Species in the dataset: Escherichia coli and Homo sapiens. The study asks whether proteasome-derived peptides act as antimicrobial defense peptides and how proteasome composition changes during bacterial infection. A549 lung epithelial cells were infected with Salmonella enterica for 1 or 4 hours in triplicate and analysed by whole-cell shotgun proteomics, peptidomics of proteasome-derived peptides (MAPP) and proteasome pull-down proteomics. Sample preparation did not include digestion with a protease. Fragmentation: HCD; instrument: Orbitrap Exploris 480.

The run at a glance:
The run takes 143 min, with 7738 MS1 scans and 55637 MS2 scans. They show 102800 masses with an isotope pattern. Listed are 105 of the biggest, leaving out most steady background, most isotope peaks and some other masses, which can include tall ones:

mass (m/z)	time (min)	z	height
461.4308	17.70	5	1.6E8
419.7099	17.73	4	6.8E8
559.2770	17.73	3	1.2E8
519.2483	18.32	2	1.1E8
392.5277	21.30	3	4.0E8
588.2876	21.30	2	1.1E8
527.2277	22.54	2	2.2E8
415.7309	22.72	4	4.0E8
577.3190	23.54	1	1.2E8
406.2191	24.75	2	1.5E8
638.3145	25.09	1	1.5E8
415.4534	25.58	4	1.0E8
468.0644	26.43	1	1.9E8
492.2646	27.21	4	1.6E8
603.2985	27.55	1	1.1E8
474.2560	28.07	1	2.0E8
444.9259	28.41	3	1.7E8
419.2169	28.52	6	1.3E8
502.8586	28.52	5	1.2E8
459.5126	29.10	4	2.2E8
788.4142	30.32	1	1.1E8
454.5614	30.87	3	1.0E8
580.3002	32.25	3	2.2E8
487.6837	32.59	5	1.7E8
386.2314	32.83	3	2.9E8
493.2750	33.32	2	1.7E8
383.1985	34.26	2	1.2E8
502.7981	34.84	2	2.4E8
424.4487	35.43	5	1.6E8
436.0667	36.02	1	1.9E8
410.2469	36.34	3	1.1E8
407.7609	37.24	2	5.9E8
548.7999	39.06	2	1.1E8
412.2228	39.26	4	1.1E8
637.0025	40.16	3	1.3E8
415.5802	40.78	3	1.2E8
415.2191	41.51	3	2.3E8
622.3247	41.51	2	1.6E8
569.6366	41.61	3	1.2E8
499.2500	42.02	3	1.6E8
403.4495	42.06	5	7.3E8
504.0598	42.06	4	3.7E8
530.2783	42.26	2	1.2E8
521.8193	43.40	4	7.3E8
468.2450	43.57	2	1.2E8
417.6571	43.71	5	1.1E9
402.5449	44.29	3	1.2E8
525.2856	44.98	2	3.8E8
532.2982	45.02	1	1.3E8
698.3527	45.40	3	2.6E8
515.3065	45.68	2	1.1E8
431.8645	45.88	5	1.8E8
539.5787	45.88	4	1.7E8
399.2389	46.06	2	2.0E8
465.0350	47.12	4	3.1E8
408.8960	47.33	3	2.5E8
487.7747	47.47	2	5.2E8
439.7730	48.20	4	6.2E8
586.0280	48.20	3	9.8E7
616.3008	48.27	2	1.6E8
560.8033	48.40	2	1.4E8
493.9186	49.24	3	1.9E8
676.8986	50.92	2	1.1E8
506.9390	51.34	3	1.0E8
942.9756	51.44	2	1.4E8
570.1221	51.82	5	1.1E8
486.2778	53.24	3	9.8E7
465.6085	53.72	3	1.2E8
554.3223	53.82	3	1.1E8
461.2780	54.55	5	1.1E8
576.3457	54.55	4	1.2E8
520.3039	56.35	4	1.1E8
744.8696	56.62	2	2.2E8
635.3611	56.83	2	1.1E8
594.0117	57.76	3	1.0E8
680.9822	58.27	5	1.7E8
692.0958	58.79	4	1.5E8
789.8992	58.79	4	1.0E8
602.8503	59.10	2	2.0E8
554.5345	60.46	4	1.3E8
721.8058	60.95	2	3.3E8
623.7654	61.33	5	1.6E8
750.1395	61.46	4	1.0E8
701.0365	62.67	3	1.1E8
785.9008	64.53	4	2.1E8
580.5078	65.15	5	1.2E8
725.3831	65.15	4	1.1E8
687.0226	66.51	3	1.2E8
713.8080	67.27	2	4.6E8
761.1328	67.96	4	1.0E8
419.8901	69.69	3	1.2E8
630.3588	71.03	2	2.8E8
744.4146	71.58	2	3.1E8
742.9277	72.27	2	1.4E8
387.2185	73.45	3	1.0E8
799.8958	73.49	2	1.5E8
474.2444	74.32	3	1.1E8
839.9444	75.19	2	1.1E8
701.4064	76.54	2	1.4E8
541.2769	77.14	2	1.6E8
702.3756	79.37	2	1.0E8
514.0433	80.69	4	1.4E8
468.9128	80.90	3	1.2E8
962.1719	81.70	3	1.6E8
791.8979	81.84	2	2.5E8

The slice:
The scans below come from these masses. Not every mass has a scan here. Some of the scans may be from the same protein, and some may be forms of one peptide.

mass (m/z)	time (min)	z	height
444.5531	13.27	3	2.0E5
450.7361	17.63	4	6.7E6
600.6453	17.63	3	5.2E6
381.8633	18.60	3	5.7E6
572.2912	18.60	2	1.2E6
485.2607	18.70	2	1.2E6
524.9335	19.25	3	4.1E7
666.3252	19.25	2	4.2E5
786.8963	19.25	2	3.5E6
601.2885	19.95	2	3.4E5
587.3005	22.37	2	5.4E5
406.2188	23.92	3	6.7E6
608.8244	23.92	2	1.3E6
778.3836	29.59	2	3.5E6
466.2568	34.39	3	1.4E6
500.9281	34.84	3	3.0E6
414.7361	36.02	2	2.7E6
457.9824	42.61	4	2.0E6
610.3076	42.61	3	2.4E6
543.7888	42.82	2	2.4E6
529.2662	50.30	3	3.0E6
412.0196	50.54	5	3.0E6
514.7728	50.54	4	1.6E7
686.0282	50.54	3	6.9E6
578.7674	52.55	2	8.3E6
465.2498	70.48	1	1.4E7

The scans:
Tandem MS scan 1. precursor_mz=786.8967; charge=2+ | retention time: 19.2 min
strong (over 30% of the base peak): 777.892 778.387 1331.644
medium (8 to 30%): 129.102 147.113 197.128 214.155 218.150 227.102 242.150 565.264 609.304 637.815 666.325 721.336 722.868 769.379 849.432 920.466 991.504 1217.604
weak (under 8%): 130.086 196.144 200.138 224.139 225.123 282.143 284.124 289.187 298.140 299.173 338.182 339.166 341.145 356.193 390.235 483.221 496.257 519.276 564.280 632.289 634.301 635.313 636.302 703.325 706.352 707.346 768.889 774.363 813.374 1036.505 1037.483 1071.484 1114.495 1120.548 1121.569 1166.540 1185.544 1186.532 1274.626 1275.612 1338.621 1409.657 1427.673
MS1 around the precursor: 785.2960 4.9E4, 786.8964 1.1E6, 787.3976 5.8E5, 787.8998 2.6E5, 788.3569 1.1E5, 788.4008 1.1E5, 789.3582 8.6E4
Matches:
1. QLGGPEAAKSDETAAK [firm]
From: Heat shock protein beta-1 (HSPB1, P04792)
Marked peaks:
778.39,precursor-NH3++
777.89,precursor-H2O++
1331.64,y14+
214.16,a2+
666.33,y14++
920.47,y9+
991.50,y10+
721.34,y7+
218.15,y2+
849.43,y8+
1217.60,y12+
147.11,y1+
565.26,b6-NH3+
609.30,y12++
722.87,y15++
129.10,y1-H2O+
242.15,b2+
637.82,y13++
227.10,int PE
519.28,y5+
289.19,y3+
390.24,y4+
1274.63,y13+
636.30,b7-NH3+
703.33,y7-H2O+
225.12,b2-NH3+
1037.48,b11-NH3+
130.09,y1-NH3+
224.14,b2-H2O+
338.18,b4-H2O+
339.17,b4-NH3+
634.30,y6+
1120.55,y11+
282.14,b3-NH3+
356.19,b4+
706.35,b8-H2O+
299.17,b3+
298.14,int PEA
564.28,b6-H2O+
1166.54,b12-NH3+
341.15,int GGPE
635.31,b7-H2O+
284.12,int GPE
1036.51,b11-H2O+
200.14,y2-H2O+
1409.66,b15-NH3+
1338.62,b14-NH3+
496.26,y10++

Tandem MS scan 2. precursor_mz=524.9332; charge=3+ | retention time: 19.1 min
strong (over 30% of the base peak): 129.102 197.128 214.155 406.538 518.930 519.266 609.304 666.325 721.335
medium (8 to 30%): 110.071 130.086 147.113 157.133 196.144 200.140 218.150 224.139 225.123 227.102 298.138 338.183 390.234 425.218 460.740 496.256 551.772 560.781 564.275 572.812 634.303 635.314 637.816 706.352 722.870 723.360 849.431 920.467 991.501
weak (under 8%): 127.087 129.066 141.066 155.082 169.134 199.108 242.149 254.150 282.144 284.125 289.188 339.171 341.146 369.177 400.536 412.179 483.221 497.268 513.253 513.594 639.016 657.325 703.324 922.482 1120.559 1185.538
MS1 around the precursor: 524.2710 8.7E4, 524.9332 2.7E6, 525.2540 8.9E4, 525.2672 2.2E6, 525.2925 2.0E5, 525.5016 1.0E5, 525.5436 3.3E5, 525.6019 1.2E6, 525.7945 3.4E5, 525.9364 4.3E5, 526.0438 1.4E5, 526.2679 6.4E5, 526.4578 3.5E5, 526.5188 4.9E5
The same neutral mass as scan 1, in a different charge state and at about the same time. Recurring here: that scan's y8+, y9+, y10+, y10++, y12++, y13++, y14++ and y15++.
Matches:
1. QLGGPEAAKSDETAAK [firm]
From: Heat shock protein beta-1 (HSPB1, P04792)
Marked peaks:
666.33,y14++
129.10,y1-H2O+
519.27,precursor-H2O+++ iso1
518.93,precursor-H2O+++
721.34,y7+
609.30,y12++
214.16,a2+
849.43,y8+
225.12,b2-NH3+
147.11,y1+
635.31,b7-H2O+
920.47,y9+
496.26,y10++
218.15,y2+
706.35,b8-H2O+
564.28,b6-H2O+
637.82,y13++
991.50,y10+
227.10,int PE
560.78,y11++
200.14,y2-H2O+
130.09,y1-NH3+
634.30,y6+
224.14,b2-H2O+
722.87,y15++
425.22,y8++
551.77,y11-H2O++
298.14,int PEA
338.18,b4-H2O+
390.23,y4+
460.74,y9++
289.19,y3+
199.11,int PE-CO
703.32,y7-H2O+
282.14,b3-NH3+
155.08,int GP
657.33,y14-H2O++
242.15,b2+
284.13,int GPE
341.15,int GGPE
497.27,int PEAAK
127.09,int GP-CO
369.18,int PEAA

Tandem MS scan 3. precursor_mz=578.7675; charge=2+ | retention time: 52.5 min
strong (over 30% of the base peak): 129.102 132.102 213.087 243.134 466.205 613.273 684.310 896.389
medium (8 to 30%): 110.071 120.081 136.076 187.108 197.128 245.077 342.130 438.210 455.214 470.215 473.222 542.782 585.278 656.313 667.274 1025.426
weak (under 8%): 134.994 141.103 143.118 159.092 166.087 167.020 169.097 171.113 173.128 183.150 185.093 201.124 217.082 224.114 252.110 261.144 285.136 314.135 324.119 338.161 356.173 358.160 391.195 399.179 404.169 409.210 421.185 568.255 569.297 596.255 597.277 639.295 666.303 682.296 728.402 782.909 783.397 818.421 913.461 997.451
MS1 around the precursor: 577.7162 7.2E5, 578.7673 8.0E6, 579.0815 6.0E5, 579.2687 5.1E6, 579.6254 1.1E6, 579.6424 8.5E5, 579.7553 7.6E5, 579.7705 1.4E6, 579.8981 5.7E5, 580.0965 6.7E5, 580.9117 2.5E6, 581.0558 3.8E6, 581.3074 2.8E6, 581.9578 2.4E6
Matches:
1. DVNHFAPDEL [firm]
From: Heat shock protein beta-1 (HSPB1, P04792)
Marked peaks:
684.31,b6+
613.27,b5+
466.21,b4+
132.10,y1+
213.09,int PD
243.13,y2-H2O+
896.39,b8+
110.07,imm H
120.08,imm F
342.13,int PDE
585.28,a5+
187.11,a2+
1025.43,b9+
438.21,a4+
473.22,y4+
245.08,int DE
656.31,a6+
470.22,int NHFA
455.21,y4-H2O+
185.09,int PD-CO
399.18,int NHF
324.12,int PDE-H2O
252.11,int NH
285.14,int HF
141.10,int AP-CO
666.30,b6-H2O+
356.17,int HFA
224.11,int NH-CO
261.14,y2+
169.10,int AP
217.08,int DE-CO
358.16,y3-H2O+

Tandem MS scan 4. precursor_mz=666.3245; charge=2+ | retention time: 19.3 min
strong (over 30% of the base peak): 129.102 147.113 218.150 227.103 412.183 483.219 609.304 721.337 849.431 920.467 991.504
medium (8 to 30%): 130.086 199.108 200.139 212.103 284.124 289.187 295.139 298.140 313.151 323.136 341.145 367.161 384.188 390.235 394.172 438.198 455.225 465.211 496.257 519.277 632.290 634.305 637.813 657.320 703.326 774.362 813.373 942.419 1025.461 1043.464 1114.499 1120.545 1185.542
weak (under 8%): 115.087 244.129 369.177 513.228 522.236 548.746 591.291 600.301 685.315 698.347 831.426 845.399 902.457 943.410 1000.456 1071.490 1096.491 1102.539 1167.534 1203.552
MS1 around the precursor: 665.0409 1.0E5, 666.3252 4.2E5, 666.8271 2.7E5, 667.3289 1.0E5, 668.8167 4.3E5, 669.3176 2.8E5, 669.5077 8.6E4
Compared with scan 2, this peptide measures about 241.14 Da lighter. Shared peaks include that scan's y6+, y7+, y8+, y9+, y10+, y10++, y12++ and y13++.
Matches:
1. GGPEAAKSDETAAK [firm]
From: Heat shock protein beta-1 (HSPB1, P04792)
Marked peaks:
920.47,y9+
991.50,y10+
609.30,y12++
849.43,y8+
721.34,y7+
218.15,y2+
147.11,y1+
129.10,y1-H2O+
227.10,int PE
412.18,b5+
483.22,b6+
298.14,int PEA
341.15,b4+
1185.54,b13+
1114.50,b12+
212.10,b3+
1120.55,y11+
657.32,precursor-H2O++
703.33,y7-H2O+
390.24,y4+
519.28,y5+
313.15,a4+
130.09,y1-NH3+
942.42,b10+
289.19,y3+
637.81,y13++
813.37,b9+
1043.46,b11+
394.17,b5-H2O+
496.26,y10++
384.19,a5+
634.31,y6+
200.14,y2-H2O+
465.21,b6-H2O+
199.11,int PE-CO
284.12,int GPE
323.14,b4-H2O+
1025.46,b11-H2O+
455.23,a6+
522.24,b11++
513.23,b11-H2O++
369.18,int PEAA
1096.49,b12-H2O+
244.13,int TAA
902.46,y9-H2O+
698.35,b8+
1167.53,b13-H2O+
1102.54,y11-H2O+
548.75,b12-H2O++
831.43,y8-H2O+
600.30,y12-H2O++

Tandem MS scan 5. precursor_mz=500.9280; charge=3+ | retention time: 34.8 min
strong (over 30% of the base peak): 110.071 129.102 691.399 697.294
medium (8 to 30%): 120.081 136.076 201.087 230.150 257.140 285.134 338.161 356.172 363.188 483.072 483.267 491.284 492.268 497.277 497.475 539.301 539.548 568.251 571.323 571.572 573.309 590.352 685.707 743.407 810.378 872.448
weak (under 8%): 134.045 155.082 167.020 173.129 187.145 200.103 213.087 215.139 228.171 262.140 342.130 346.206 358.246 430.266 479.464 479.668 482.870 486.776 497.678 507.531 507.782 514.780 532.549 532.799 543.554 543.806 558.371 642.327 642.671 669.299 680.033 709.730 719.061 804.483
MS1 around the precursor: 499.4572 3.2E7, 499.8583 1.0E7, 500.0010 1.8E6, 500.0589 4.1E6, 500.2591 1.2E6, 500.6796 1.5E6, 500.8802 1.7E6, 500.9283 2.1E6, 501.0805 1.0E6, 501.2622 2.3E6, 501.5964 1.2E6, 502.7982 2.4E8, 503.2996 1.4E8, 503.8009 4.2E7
Matches:
1. HFAPDELTVKTKD [firm]
From: Heat shock protein beta-1 (HSPB1, P04792)
Marked peaks:
110.07,imm H
697.29,b6+
691.40,y6+
285.13,b2+
568.25,b5+
356.17,b3+
491.28,y4+
590.35,y5+
338.16,b3-H2O+
257.14,a2+
120.08,imm F
573.31,y10++
230.15,int KT
363.19,y3+
810.38,b7+
215.14,int LT
346.21,y6++
187.15,int LT-CO
430.27,int TVKT
804.48,y7+
213.09,int PD
358.25,int KTK
669.30,a6+
262.14,y2+
134.05,y1+
228.17,int VK
342.13,int PDE

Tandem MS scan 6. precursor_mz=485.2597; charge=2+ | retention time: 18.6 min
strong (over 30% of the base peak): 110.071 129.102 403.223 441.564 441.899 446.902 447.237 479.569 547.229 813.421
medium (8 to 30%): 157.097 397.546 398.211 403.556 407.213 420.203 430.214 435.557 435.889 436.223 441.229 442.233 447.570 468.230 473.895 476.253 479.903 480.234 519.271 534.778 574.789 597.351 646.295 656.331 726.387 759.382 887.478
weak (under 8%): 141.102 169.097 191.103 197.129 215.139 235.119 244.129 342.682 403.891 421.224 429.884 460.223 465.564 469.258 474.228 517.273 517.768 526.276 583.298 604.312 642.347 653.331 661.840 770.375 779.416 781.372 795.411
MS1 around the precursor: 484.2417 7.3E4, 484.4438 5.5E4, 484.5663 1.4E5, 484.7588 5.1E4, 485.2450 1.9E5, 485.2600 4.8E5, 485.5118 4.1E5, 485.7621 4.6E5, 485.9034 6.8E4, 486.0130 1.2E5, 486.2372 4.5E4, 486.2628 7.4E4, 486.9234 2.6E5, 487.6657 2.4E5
Matches:
1. GVSEIRHTA [firm]
From: Heat shock protein beta-1 (HSPB1, P04792)
Marked peaks:
129.10,a2+
110.07,imm H
813.42,y7+
157.10,b2+
597.35,y5+
407.21,y7++
476.25,precursor-H2O++
726.39,y6+
398.21,y7-H2O++
795.41,y7-H2O+
779.42,b7+
191.10,y2+
244.13,b3+

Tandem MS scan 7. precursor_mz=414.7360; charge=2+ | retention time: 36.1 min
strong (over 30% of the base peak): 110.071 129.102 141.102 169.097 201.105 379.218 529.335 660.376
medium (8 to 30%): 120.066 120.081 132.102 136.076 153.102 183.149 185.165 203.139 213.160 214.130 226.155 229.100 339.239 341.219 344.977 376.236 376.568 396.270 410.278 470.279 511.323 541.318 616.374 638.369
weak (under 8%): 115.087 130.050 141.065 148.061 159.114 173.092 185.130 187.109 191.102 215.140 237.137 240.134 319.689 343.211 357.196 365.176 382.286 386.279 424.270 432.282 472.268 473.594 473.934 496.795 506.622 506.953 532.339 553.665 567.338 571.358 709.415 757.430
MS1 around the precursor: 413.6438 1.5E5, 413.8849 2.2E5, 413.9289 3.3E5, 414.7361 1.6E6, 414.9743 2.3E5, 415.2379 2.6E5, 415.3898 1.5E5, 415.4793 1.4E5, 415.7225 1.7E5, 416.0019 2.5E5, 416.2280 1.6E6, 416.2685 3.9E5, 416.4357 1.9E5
Matches:
1. APMPKLAT [firm]
From: Heat shock protein beta-1 (HSPB1, P04792)
Marked peaks:
529.34,y5+
169.10,b2+
141.10,a2+
660.38,y6+
379.22,y7++
410.28,int PKLA
339.24,int PKL
120.07,y1+
470.28,int MPKL
638.37,b6+
511.32,y5-H2O+
432.28,y4+
357.20,int MPK
191.10,y2+
757.43,y7+
319.69,b6++
173.09,y2-H2O+
709.42,b7+

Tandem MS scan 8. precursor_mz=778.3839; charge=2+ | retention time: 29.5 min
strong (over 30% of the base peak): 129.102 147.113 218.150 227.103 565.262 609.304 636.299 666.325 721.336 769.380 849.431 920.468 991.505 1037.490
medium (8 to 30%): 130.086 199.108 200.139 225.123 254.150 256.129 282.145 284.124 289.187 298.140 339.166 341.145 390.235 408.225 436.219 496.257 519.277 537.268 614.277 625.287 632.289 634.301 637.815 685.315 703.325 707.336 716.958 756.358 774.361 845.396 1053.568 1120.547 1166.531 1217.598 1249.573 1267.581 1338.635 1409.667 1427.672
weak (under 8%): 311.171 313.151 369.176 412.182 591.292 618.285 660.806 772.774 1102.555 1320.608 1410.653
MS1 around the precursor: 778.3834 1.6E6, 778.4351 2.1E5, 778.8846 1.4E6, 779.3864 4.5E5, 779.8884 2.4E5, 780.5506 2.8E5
Relative to scan 2, this peptide measures about 17.02 Da lighter. Recurring here: scan 2's y7+, y8+, y9+, y10+, y10++, y12++, y13++ and y14++. Shifted by that mass: that scan's b2+ to 225.12.
Matches:
1. (pyro)-QLGGPEAAKSDETAAK [firm]
From: Heat shock protein beta-1 (HSPB1, P04792)
Marked peaks:
920.47,y9+
565.26,b6+
991.51,y10+
218.15,y2+
849.43,y8+
129.10,y1-H2O+
721.34,y7+
227.10,int PE
147.11,y1+
609.30,y12++
636.30,b7+
769.38,precursor-H2O++
666.33,y14++
1037.49,b11+
339.17,b4+
390.24,y4+
703.33,y7-H2O+
519.28,y5+
637.82,y13++
289.19,y3+
130.09,y1-NH3+
1166.53,b12+
298.14,int PEA
634.30,y6+
707.34,b8+
341.15,int GGPE
1120.55,y11+
537.27,a6+
284.12,int GPE
436.22,b5+
1217.60,y12+
1249.57,b13-H2O+
200.14,y2-H2O+
199.11,int PE-CO
282.15,b3+
408.23,a5+
225.12,b2+
254.15,a3+
496.26,y10++
625.29,b13-H2O++
1267.58,b13+
369.18,int PEAA
1320.61,b14-H2O+
311.17,a4+
618.29,b7-H2O+
660.81,b14-H2O++

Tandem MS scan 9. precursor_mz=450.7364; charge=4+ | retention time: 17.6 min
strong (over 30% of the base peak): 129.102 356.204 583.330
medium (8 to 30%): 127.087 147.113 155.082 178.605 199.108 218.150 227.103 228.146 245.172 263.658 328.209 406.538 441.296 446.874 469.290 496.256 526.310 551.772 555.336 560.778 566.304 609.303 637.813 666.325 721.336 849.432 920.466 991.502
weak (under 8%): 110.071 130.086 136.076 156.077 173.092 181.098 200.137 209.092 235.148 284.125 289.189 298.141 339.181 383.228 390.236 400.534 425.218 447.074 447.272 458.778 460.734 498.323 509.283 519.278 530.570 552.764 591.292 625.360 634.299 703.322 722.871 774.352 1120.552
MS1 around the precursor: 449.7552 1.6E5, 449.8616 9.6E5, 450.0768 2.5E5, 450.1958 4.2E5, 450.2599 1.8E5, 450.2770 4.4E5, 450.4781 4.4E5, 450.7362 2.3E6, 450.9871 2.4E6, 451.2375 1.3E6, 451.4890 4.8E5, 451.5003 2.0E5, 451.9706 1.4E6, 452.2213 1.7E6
Compared with scan 1, the neutral mass is about 227.14 Da heavier. Shared peaks include that scan's y9+, y10+, y10++, y11+, y12++, y13++, y14++ and y15++. Moved by the same mass: scan 1's b2+ to 469.29 (b4+ here), b3+ to 526.31 (b5+ here), b4+ to 583.33 (b6+ here).
Matches:
1. RAQLGGPEAAKSDETAAK [firm]
From: Heat shock protein beta-1 (HSPB1, P04792)
Marked peaks:
356.20,b3+
583.33,b6+
129.10,y1-H2O+
721.34,y7+
526.31,b5+
406.54,y12+++
666.33,y14++
609.30,y12++
496.26,y10++
560.78,y11++
147.11,y1+
551.77,y11-H2O++
228.15,b2+
328.21,a3+
637.81,y13++
555.34,a6+
920.47,y9+
849.43,y8+
469.29,b4+
218.15,y2+
441.30,a4+
155.08,int GP
227.10,int PE
199.11,int PE-CO
178.61,b3++
991.50,y10+
566.30,b6-NH3+
127.09,int GP-CO
263.66,b5++
130.09,y1-NH3+
298.14,int PEA
425.22,y8++
519.28,y5+
634.30,y6+
390.24,y4+
703.32,y7-H2O+
460.73,y9++
173.09,int TA
200.14,y2-H2O+
235.15,b4++
209.09,int PE-H2O
1120.55,y11+
289.19,y3+
284.13,int GPE
509.28,b5-NH3+
339.18,b3-NH3+
722.87,y15++

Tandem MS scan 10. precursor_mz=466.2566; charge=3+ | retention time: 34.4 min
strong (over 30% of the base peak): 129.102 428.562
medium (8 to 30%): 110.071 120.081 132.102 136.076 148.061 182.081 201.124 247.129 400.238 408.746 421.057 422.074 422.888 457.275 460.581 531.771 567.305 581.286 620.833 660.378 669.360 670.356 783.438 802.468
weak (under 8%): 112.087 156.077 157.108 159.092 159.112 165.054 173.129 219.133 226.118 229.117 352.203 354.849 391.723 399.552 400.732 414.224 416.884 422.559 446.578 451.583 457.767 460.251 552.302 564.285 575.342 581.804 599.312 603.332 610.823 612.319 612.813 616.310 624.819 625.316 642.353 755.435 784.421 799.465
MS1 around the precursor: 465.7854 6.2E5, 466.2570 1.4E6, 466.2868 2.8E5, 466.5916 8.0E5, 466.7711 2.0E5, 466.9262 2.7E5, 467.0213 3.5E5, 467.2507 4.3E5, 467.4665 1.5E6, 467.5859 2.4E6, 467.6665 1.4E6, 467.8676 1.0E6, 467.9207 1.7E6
Matches:
1. RHTADRWRVSL [firm]
From: Heat shock protein beta-1 (HSPB1, P04792)
Marked peaks:
110.07,imm H
460.58,precursor-NH3+++
408.75,y6++
132.10,y1+
581.29,b5+
400.24,y6-NH3++
457.28,y4-NH3+
531.77,b8-NH3++
620.83,y10++
201.12,y2-H2O+
660.38,y5+
625.32,b10-NH3++ iso1
219.13,y2+
624.82,b10-NH3++
799.47,y6-NH3+
460.25,precursor-H2O+++
159.09,imm W
612.32,y10-NH3++
552.30,y9++
414.22,y10+++
112.09,imm R-NH3

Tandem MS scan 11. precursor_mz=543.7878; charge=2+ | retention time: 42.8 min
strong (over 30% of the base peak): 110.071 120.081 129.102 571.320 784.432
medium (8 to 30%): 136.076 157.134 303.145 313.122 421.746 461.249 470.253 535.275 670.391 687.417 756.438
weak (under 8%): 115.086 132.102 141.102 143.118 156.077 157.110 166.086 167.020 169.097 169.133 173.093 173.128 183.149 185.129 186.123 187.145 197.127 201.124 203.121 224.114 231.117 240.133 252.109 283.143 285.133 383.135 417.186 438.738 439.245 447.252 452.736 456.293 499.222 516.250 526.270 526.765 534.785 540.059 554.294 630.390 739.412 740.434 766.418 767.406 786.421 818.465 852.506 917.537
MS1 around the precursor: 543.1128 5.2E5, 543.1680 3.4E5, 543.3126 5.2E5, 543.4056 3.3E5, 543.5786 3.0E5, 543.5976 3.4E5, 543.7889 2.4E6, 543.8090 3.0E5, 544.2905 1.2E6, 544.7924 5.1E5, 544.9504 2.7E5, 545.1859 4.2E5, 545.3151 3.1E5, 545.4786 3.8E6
Matches:
1. RVSLDVNHF [firm]
From: Heat shock protein beta-1 (HSPB1, P04792)
Marked peaks:
110.07,imm H
784.43,b7+
571.32,b5+
120.08,imm F
535.28,precursor-NH3++
303.15,y2+
670.39,b6+
756.44,a7+
461.25,b8++
767.41,b7-NH3+
452.74,b8-NH3++
166.09,y1+
554.29,b5-NH3+
173.13,int SL-CO
285.13,y2-H2O+
252.11,int NH
417.19,y3+
201.12,int SL
224.11,int NH-CO
534.79,precursor-H2O++
766.42,b7-H2O+
456.29,b4+

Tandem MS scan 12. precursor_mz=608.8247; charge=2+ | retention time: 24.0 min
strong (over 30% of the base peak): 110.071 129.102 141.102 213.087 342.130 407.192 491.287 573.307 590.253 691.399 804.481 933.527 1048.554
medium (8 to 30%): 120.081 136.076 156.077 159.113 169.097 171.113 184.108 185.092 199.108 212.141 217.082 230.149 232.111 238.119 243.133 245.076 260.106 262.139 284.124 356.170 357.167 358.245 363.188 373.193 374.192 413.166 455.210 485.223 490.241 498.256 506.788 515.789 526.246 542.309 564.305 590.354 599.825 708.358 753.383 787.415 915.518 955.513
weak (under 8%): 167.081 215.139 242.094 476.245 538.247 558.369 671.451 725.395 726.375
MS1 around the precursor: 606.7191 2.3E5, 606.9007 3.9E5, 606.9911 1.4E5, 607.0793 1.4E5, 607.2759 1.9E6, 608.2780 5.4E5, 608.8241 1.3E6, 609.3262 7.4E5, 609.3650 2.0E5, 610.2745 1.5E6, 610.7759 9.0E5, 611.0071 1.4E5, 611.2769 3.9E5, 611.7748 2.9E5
Compared with scan 5, this peptide measures about 284.13 Da lighter. Shared peaks include that scan's y2+, y3+, y4+, y5+, y6+, y7+ and y10++. Moved by the same mass: scan 5's b5+ to 284.12 (b3+ here), b6+ to 413.17 (b4+ here), b7+ to 526.25 (b5+ here).
Matches:
1. APDELTVKTKD [firm]
From: Heat shock protein beta-1 (HSPB1, P04792)
Marked peaks:
573.31,y10++
1048.55,y9+
691.40,y6+
141.10,a2+
213.09,int PD
804.48,y7+
342.13,int PDE
933.53,y8+
491.29,y4+
169.10,b2+
413.17,b4+
243.13,int EL
284.12,b3+
363.19,y3+
230.15,int KT
915.52,y8-H2O+
262.14,y2+
217.08,int DE-CO
498.26,a5+
590.35,y5+
564.31,y10-H2O++
542.31,b10++
185.09,int PD-CO
599.83,precursor-H2O++
526.25,b5+
358.25,int KTK
708.36,b7-H2O+
245.08,int DE
212.14,int KT-H2O
955.51,b9+
215.14,int LT
726.38,b7+

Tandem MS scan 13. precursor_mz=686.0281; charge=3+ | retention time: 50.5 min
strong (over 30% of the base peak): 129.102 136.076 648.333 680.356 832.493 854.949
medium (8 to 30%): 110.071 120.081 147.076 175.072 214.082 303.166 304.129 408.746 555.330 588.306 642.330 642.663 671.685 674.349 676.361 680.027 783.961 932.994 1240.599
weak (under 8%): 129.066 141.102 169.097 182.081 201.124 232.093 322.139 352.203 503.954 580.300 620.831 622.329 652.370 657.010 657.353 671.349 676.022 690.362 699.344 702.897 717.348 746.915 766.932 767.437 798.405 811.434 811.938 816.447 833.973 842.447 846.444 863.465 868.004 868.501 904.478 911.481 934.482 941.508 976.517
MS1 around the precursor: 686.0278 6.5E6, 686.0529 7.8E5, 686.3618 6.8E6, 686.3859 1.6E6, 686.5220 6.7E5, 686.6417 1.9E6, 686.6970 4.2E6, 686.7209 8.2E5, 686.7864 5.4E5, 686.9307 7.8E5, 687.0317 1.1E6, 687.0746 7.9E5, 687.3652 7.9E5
Against scan 10, this peptide measures about 659.31 Da heavier. Shared peaks include scan 10's y6++ and y10++. Moved by the same mass: that scan's b5+ to 1240.60 (b12+ here).
Matches:
1. SSGVSEIRHTADRWRVSL [good]
From: Heat shock protein beta-1 (HSPB1, P04792)
Marked peaks:
680.36,precursor-NH3+++
854.95,y14-NH3++
680.03,precursor-H2O+++
408.75,y6++
932.99,y16-NH3++
1240.60,b12+
214.08,b3-H2O+
147.08,a2+
110.07,imm H
175.07,b2+
232.09,b3+
746.92,y12-NH3++
863.47,y14++
620.83,y10++
811.94,y13-NH3++ iso1
904.48,y15-NH3++
811.43,y13-NH3++
941.51,y16++
976.52,y17-NH3++
798.41,b8-H2O+
201.12,y2-H2O+

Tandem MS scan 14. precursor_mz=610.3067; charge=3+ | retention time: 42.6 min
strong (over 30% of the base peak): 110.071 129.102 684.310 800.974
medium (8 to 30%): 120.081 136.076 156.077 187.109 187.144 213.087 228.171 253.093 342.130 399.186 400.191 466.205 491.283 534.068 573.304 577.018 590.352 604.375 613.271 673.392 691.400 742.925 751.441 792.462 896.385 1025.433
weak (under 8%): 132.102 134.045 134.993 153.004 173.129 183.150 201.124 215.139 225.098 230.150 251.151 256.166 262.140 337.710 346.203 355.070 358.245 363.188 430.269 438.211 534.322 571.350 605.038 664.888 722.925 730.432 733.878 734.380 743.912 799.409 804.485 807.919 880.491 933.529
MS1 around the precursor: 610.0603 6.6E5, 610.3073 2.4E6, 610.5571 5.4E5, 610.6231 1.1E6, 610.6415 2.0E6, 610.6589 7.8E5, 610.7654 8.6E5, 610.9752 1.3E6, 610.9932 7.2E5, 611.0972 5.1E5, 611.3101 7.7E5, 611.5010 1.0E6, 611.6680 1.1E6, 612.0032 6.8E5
Against scan 5, the neutral mass is about 328.14 Da heavier. Shared peaks include that scan's y2+, y3+, y4+, y5+, y6+, y6++, y7+ and y10++. Shifted by that mass: that scan's b2+ to 613.27 (b5+ here), b3+ to 684.31 (b6+ here), b5+ to 896.39 (b8+ here), b6+ to 1025.43 (b9+ here).
Matches:
1. DVNHFAPDELTVKTKD [firm]
From: Heat shock protein beta-1 (HSPB1, P04792)
Marked peaks:
684.31,b6+
110.07,imm H
691.40,y6+
1025.43,b9+
120.08,imm F
896.39,b8+
491.28,y4+
613.27,b5+
187.11,a2+
590.35,y5+
673.39,y6-H2O+
342.13,int PDE
466.21,b4+
573.30,y10++
363.19,y3+
804.49,y7+
807.92,y14++
346.20,y6++
262.14,y2+
134.05,y1+
430.27,int TVKT
438.21,a4+
358.25,int KTK
933.53,y8+

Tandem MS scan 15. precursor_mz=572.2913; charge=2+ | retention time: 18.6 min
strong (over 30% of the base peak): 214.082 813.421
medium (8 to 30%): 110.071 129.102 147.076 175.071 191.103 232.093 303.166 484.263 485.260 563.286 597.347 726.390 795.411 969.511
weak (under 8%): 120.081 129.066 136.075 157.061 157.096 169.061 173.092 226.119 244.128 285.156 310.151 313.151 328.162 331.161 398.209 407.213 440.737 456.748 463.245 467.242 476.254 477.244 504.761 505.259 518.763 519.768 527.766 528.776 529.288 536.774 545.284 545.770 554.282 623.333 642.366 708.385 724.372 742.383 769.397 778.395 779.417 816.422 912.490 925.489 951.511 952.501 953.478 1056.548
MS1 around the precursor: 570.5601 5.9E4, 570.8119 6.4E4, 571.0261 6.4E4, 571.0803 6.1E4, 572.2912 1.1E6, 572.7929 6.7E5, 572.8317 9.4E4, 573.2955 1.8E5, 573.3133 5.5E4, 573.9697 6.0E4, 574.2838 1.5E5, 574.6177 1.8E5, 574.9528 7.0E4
Compared with scan 6, the neutral mass is about 174.06 Da heavier. Recurring here: scan 6's y2+, y5+, y6+, y7+ and y7++. Shifted by that mass: that scan's b2+ to 331.16 (b4+ here), b7+ to 953.48 (b9+ here).
Matches:
1. SSGVSEIRHTA [firm]
From: Heat shock protein beta-1 (HSPB1, P04792)
Marked peaks:
813.42,y7+
214.08,b3-H2O+
969.51,y9+
232.09,b3+
303.17,a4+
129.10,int GV-CO
597.35,y5+
563.29,precursor-H2O++
726.39,y6+
485.26,y9++
147.08,a2+
175.07,b2+
110.07,imm H
484.26,y4+
191.10,y2+
795.41,y7-H2O+
816.42,b8+
912.49,y8+
528.78,y10++
331.16,b4+
953.48,b9+
407.21,y7++
527.77,b10++
157.06,b2-H2O+
456.75,y8++
476.25,y9-H2O++
477.24,b9++
519.77,y10-H2O++
328.16,y3+
244.13,int SGV
173.09,y2-H2O+
398.21,y7-H2O++
157.10,int GV
708.39,y6-H2O+
518.76,b10-H2O++
1056.55,y10+
925.49,a9+
310.15,y3-H2O+
226.12,int SGV-H2O
313.15,b4-H2O+

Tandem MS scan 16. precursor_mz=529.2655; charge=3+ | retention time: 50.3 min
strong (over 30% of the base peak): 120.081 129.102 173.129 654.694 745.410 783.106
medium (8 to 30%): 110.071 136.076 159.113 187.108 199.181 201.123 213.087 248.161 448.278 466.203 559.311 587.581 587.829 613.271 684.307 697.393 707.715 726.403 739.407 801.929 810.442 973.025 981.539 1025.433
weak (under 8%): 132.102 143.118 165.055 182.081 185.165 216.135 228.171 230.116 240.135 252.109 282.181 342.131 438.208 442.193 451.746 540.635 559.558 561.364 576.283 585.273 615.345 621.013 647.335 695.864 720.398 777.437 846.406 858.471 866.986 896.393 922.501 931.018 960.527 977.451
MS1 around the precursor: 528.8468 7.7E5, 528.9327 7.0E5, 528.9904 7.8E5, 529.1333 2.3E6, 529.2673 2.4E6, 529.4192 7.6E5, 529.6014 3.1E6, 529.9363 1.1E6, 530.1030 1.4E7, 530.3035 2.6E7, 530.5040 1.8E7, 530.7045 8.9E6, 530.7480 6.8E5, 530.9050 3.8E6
Relative to scan 14, the neutral mass is about 243.12 Da lighter. Recurring here: scan 14's b4+, b5+, b6+, b8+ and b9+. Moved by the same mass, divided by the ion's charge: scan 14's y4+ to 248.16 (y2+ here), y6+ to 448.28 (y4+ here), y7+ to 561.36 (y5+ here), y10++ to 451.75 (y8++ here).
Matches:
1. DVNHFAPDELTVKT [firm]
From: Heat shock protein beta-1 (HSPB1, P04792)
Marked peaks:
120.08,imm F
684.31,b6+
110.07,imm H
187.11,a2+
613.27,b5+
248.16,y2+
448.28,y4+
466.20,b4+
1025.43,b9+
896.39,b8+
561.36,y5+
451.75,y8++
438.21,a4+

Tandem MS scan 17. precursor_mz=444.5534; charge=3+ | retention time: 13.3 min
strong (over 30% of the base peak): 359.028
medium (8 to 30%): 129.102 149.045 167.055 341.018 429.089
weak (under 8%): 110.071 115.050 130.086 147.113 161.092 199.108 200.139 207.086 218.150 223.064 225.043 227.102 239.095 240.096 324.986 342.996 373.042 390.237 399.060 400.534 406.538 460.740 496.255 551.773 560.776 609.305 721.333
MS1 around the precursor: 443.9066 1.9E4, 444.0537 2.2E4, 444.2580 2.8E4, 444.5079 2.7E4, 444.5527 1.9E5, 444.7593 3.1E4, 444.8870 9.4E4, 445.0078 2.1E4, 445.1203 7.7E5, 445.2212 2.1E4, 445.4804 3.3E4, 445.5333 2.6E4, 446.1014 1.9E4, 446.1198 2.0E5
The same neutral mass as scan 4, in a different charge state, but 6 min earlier. Recurring here: scan 4's y1+, y2+, y4+, y7+, y10++ and y12++.
Matches:
1. GGPEAAKSDETAAK [good]
From: Heat shock protein beta-1 (HSPB1, P04792)
Marked peaks:
129.10,y1-H2O+
406.54,y12+++
560.78,y11++
721.33,y7+
496.26,y10++
551.77,y11-H2O++
609.31,y12++
460.74,y9++
147.11,y1+
390.24,y4+
218.15,y2+
200.14,y2-H2O+
115.05,b2+
130.09,y1-NH3+

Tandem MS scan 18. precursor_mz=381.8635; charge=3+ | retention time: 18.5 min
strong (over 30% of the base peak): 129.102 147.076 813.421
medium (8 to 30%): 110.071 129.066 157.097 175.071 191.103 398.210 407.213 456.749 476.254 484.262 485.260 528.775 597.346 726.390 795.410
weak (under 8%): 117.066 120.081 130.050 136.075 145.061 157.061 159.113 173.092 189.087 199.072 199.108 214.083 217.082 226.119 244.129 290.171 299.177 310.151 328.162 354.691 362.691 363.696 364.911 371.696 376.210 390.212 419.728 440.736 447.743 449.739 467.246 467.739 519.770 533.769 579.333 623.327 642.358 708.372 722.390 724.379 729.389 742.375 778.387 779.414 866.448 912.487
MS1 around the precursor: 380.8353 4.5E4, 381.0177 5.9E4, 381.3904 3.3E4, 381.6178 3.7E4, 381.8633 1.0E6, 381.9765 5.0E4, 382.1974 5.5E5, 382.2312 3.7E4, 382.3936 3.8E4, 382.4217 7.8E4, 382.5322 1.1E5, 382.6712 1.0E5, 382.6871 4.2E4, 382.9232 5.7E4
The same neutral mass as scan 15, in a different charge state and at about the same time. Recurring here: scan 15's y5+, y6+, y7+, y7++, y8+, y8++, y9++ and y10++.
Matches:
1. SSGVSEIRHTA [firm]
From: Heat shock protein beta-1 (HSPB1, P04792)
Marked peaks:
813.42,y7+
129.10,int GV-CO
147.08,a2+
407.21,y7++
485.26,y9++
597.35,y5+
175.07,b2+
726.39,y6+
476.25,y9-H2O++
484.26,y4+
191.10,y2+
157.10,int GV
398.21,y7-H2O++
795.41,y7-H2O+
110.07,imm H
456.75,y8++
528.78,y10++
519.77,y10-H2O++
244.13,int SGV
214.08,b3-H2O+
217.08,int SE
157.06,b2-H2O+
447.74,y8-H2O++
328.16,y3+
226.12,int SGV-H2O
299.18,y5++
145.06,int SG
173.09,y2-H2O+
310.15,y3-H2O+
363.70,y6++
708.37,y6-H2O+
354.69,y6-H2O++
189.09,int SE-CO
579.33,y5-H2O+
912.49,y8+
199.07,int SE-H2O
290.17,y5-H2O++
117.07,int SG-CO

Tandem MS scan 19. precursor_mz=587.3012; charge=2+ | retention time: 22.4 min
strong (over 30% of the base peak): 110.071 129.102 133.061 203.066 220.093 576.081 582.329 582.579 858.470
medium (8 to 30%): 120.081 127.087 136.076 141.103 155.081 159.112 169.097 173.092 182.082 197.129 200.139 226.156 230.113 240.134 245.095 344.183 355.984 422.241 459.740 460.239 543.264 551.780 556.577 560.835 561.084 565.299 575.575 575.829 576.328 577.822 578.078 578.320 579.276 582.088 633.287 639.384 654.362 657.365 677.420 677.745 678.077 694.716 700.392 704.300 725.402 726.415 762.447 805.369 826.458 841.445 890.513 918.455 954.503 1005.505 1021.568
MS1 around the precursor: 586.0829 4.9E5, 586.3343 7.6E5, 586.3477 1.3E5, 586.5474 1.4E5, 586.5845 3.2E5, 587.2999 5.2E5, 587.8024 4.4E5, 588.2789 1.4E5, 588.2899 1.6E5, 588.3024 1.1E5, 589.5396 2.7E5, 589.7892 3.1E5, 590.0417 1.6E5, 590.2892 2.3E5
Against scan 7, this peptide measures about 345.13 Da heavier. Recurring here: that scan's b2+. Moved by the same mass, divided by the ion's charge: that scan's y6+ to 1005.51 (y9+ here), y7++ to 551.78 (y10++ here).
Matches:
1. APM(ox)PKLATQSN [firm]
From: Heat shock protein beta-1 (HSPB1, P04792)
Marked peaks:
220.09,y2+
133.06,y1+
858.47,y8+
203.07,y2-NH3+
841.45,y8-NH3+
890.51,b9-CH4SO+
141.10,a2+
954.50,b9+
169.10,b2+
639.38,int PKLATQ
725.40,b7+
543.26,y10-NH3++
551.78,y10++
654.36,b6+
762.45,b8-CH4SO+
1005.51,y9+

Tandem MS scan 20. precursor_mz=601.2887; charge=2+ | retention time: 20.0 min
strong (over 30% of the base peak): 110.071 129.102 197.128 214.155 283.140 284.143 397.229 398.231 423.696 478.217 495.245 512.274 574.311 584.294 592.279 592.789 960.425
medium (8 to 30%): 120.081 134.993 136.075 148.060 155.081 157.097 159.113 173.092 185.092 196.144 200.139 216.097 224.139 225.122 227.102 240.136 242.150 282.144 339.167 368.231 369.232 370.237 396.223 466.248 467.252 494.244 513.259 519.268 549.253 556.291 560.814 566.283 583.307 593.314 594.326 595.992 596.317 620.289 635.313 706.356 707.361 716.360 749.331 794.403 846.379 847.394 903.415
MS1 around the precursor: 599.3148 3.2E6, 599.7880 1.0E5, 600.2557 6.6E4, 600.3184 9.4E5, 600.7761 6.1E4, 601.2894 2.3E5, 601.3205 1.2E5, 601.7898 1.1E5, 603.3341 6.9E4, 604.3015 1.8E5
Compared with scan 2, the neutral mass is about 371.21 Da lighter. The peaks in common include that scan's b2+. Shifted by that mass, divided by the ion's charge: scan 2's y8+ to 478.22 (y4+ here), y9+ to 549.25 (y5+ here), y10+ to 620.29 (y6+ here), y12++ to 423.70 (y8++ here).
Matches:
1. QLGGPEAAKSDE [firm]
From: Heat shock protein beta-1 (HSPB1, P04792)
Marked peaks:
214.16,a2+
592.28,precursor-H2O++
960.43,y10+
478.22,y4+
423.70,y8++
549.25,y5+
846.38,y8+
620.29,y6+
242.15,b2+
148.06,y1+
225.12,b2-NH3+
282.14,b3-NH3+
706.36,b8-H2O+
903.42,y9+
224.14,b2-H2O+
749.33,y7+
635.31,b7-H2O+
339.17,b4-NH3+

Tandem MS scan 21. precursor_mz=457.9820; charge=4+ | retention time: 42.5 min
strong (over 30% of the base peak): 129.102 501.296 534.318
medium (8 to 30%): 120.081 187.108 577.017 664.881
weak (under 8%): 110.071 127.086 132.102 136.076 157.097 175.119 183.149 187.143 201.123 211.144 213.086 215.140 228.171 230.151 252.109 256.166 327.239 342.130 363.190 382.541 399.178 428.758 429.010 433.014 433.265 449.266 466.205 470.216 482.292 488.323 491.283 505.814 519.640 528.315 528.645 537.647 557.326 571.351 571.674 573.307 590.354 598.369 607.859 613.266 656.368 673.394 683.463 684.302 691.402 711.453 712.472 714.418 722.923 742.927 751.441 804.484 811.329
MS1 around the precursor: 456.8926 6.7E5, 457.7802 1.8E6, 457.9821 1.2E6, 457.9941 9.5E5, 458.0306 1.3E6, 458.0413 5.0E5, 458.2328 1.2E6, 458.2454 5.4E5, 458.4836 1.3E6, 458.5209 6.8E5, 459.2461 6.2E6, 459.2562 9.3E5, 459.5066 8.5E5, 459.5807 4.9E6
Same neutral mass as scan 14, at another charge and at about the same time. Recurring here: scan 14's b5+, b6+, y3+, y4+, y5+, y6+, y7+ and y10++.
Matches:
1. DVNHFAPDELTVKTKD [good]
From: Heat shock protein beta-1 (HSPB1, P04792)
Marked peaks:
187.11,a2+
120.08,imm F
110.07,imm H
673.39,y6-H2O+
573.31,y10++
691.40,y6+
491.28,y4+
382.54,y10+++
590.35,y5+
466.21,b4+
613.27,b5+
804.48,y7+
363.19,y3+
684.30,b6+

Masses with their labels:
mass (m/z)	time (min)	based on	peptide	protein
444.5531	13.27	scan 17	GGPEAAKSDETAAK	HSPB1
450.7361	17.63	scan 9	RAQLGGPEAAKSDETAAK	HSPB1
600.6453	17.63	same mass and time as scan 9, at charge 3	RAQLGGPEAAKSDETAAK	HSPB1
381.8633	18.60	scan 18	SSGVSEIRHTA	HSPB1
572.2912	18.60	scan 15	SSGVSEIRHTA	HSPB1
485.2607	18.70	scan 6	GVSEIRHTA	HSPB1
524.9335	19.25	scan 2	QLGGPEAAKSDETAAK	HSPB1
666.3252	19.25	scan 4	GGPEAAKSDETAAK	HSPB1
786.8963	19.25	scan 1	QLGGPEAAKSDETAAK	HSPB1
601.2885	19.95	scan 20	QLGGPEAAKSDE	HSPB1
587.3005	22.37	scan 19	APM(ox)PKLATQSN	HSPB1
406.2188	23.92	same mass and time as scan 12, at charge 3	APDELTVKTKD	HSPB1
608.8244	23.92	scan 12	APDELTVKTKD	HSPB1
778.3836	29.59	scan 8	(pyro)-QLGGPEAAKSDETAAK	HSPB1
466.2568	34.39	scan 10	RHTADRWRVSL	HSPB1
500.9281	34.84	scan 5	HFAPDELTVKTKD	HSPB1
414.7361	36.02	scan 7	APMPKLAT	HSPB1
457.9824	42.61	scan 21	DVNHFAPDELTVKTKD	HSPB1
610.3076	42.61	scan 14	DVNHFAPDELTVKTKD	HSPB1
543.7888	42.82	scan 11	RVSLDVNHF	HSPB1
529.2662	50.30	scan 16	DVNHFAPDELTVKT	HSPB1
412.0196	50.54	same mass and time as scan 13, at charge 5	SSGVSEIRHTADRWRVSL	HSPB1
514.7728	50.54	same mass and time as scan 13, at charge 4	SSGVSEIRHTADRWRVSL	HSPB1
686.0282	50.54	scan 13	SSGVSEIRHTADRWRVSL	HSPB1
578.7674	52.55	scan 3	DVNHFAPDEL	HSPB1
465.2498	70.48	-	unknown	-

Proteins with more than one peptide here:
- Scans 1, 2, 3, 4, 5, 6, 7, 8, 9, 10, 11, 12, 13, 14, 15, 16, 17, 18, 19, 20 and 21: 16 peptides of Heat shock protein beta-1 (HSPB1, P04792). These scans cover residues 82-115, 167-177 and 188-205 of its 205 residues.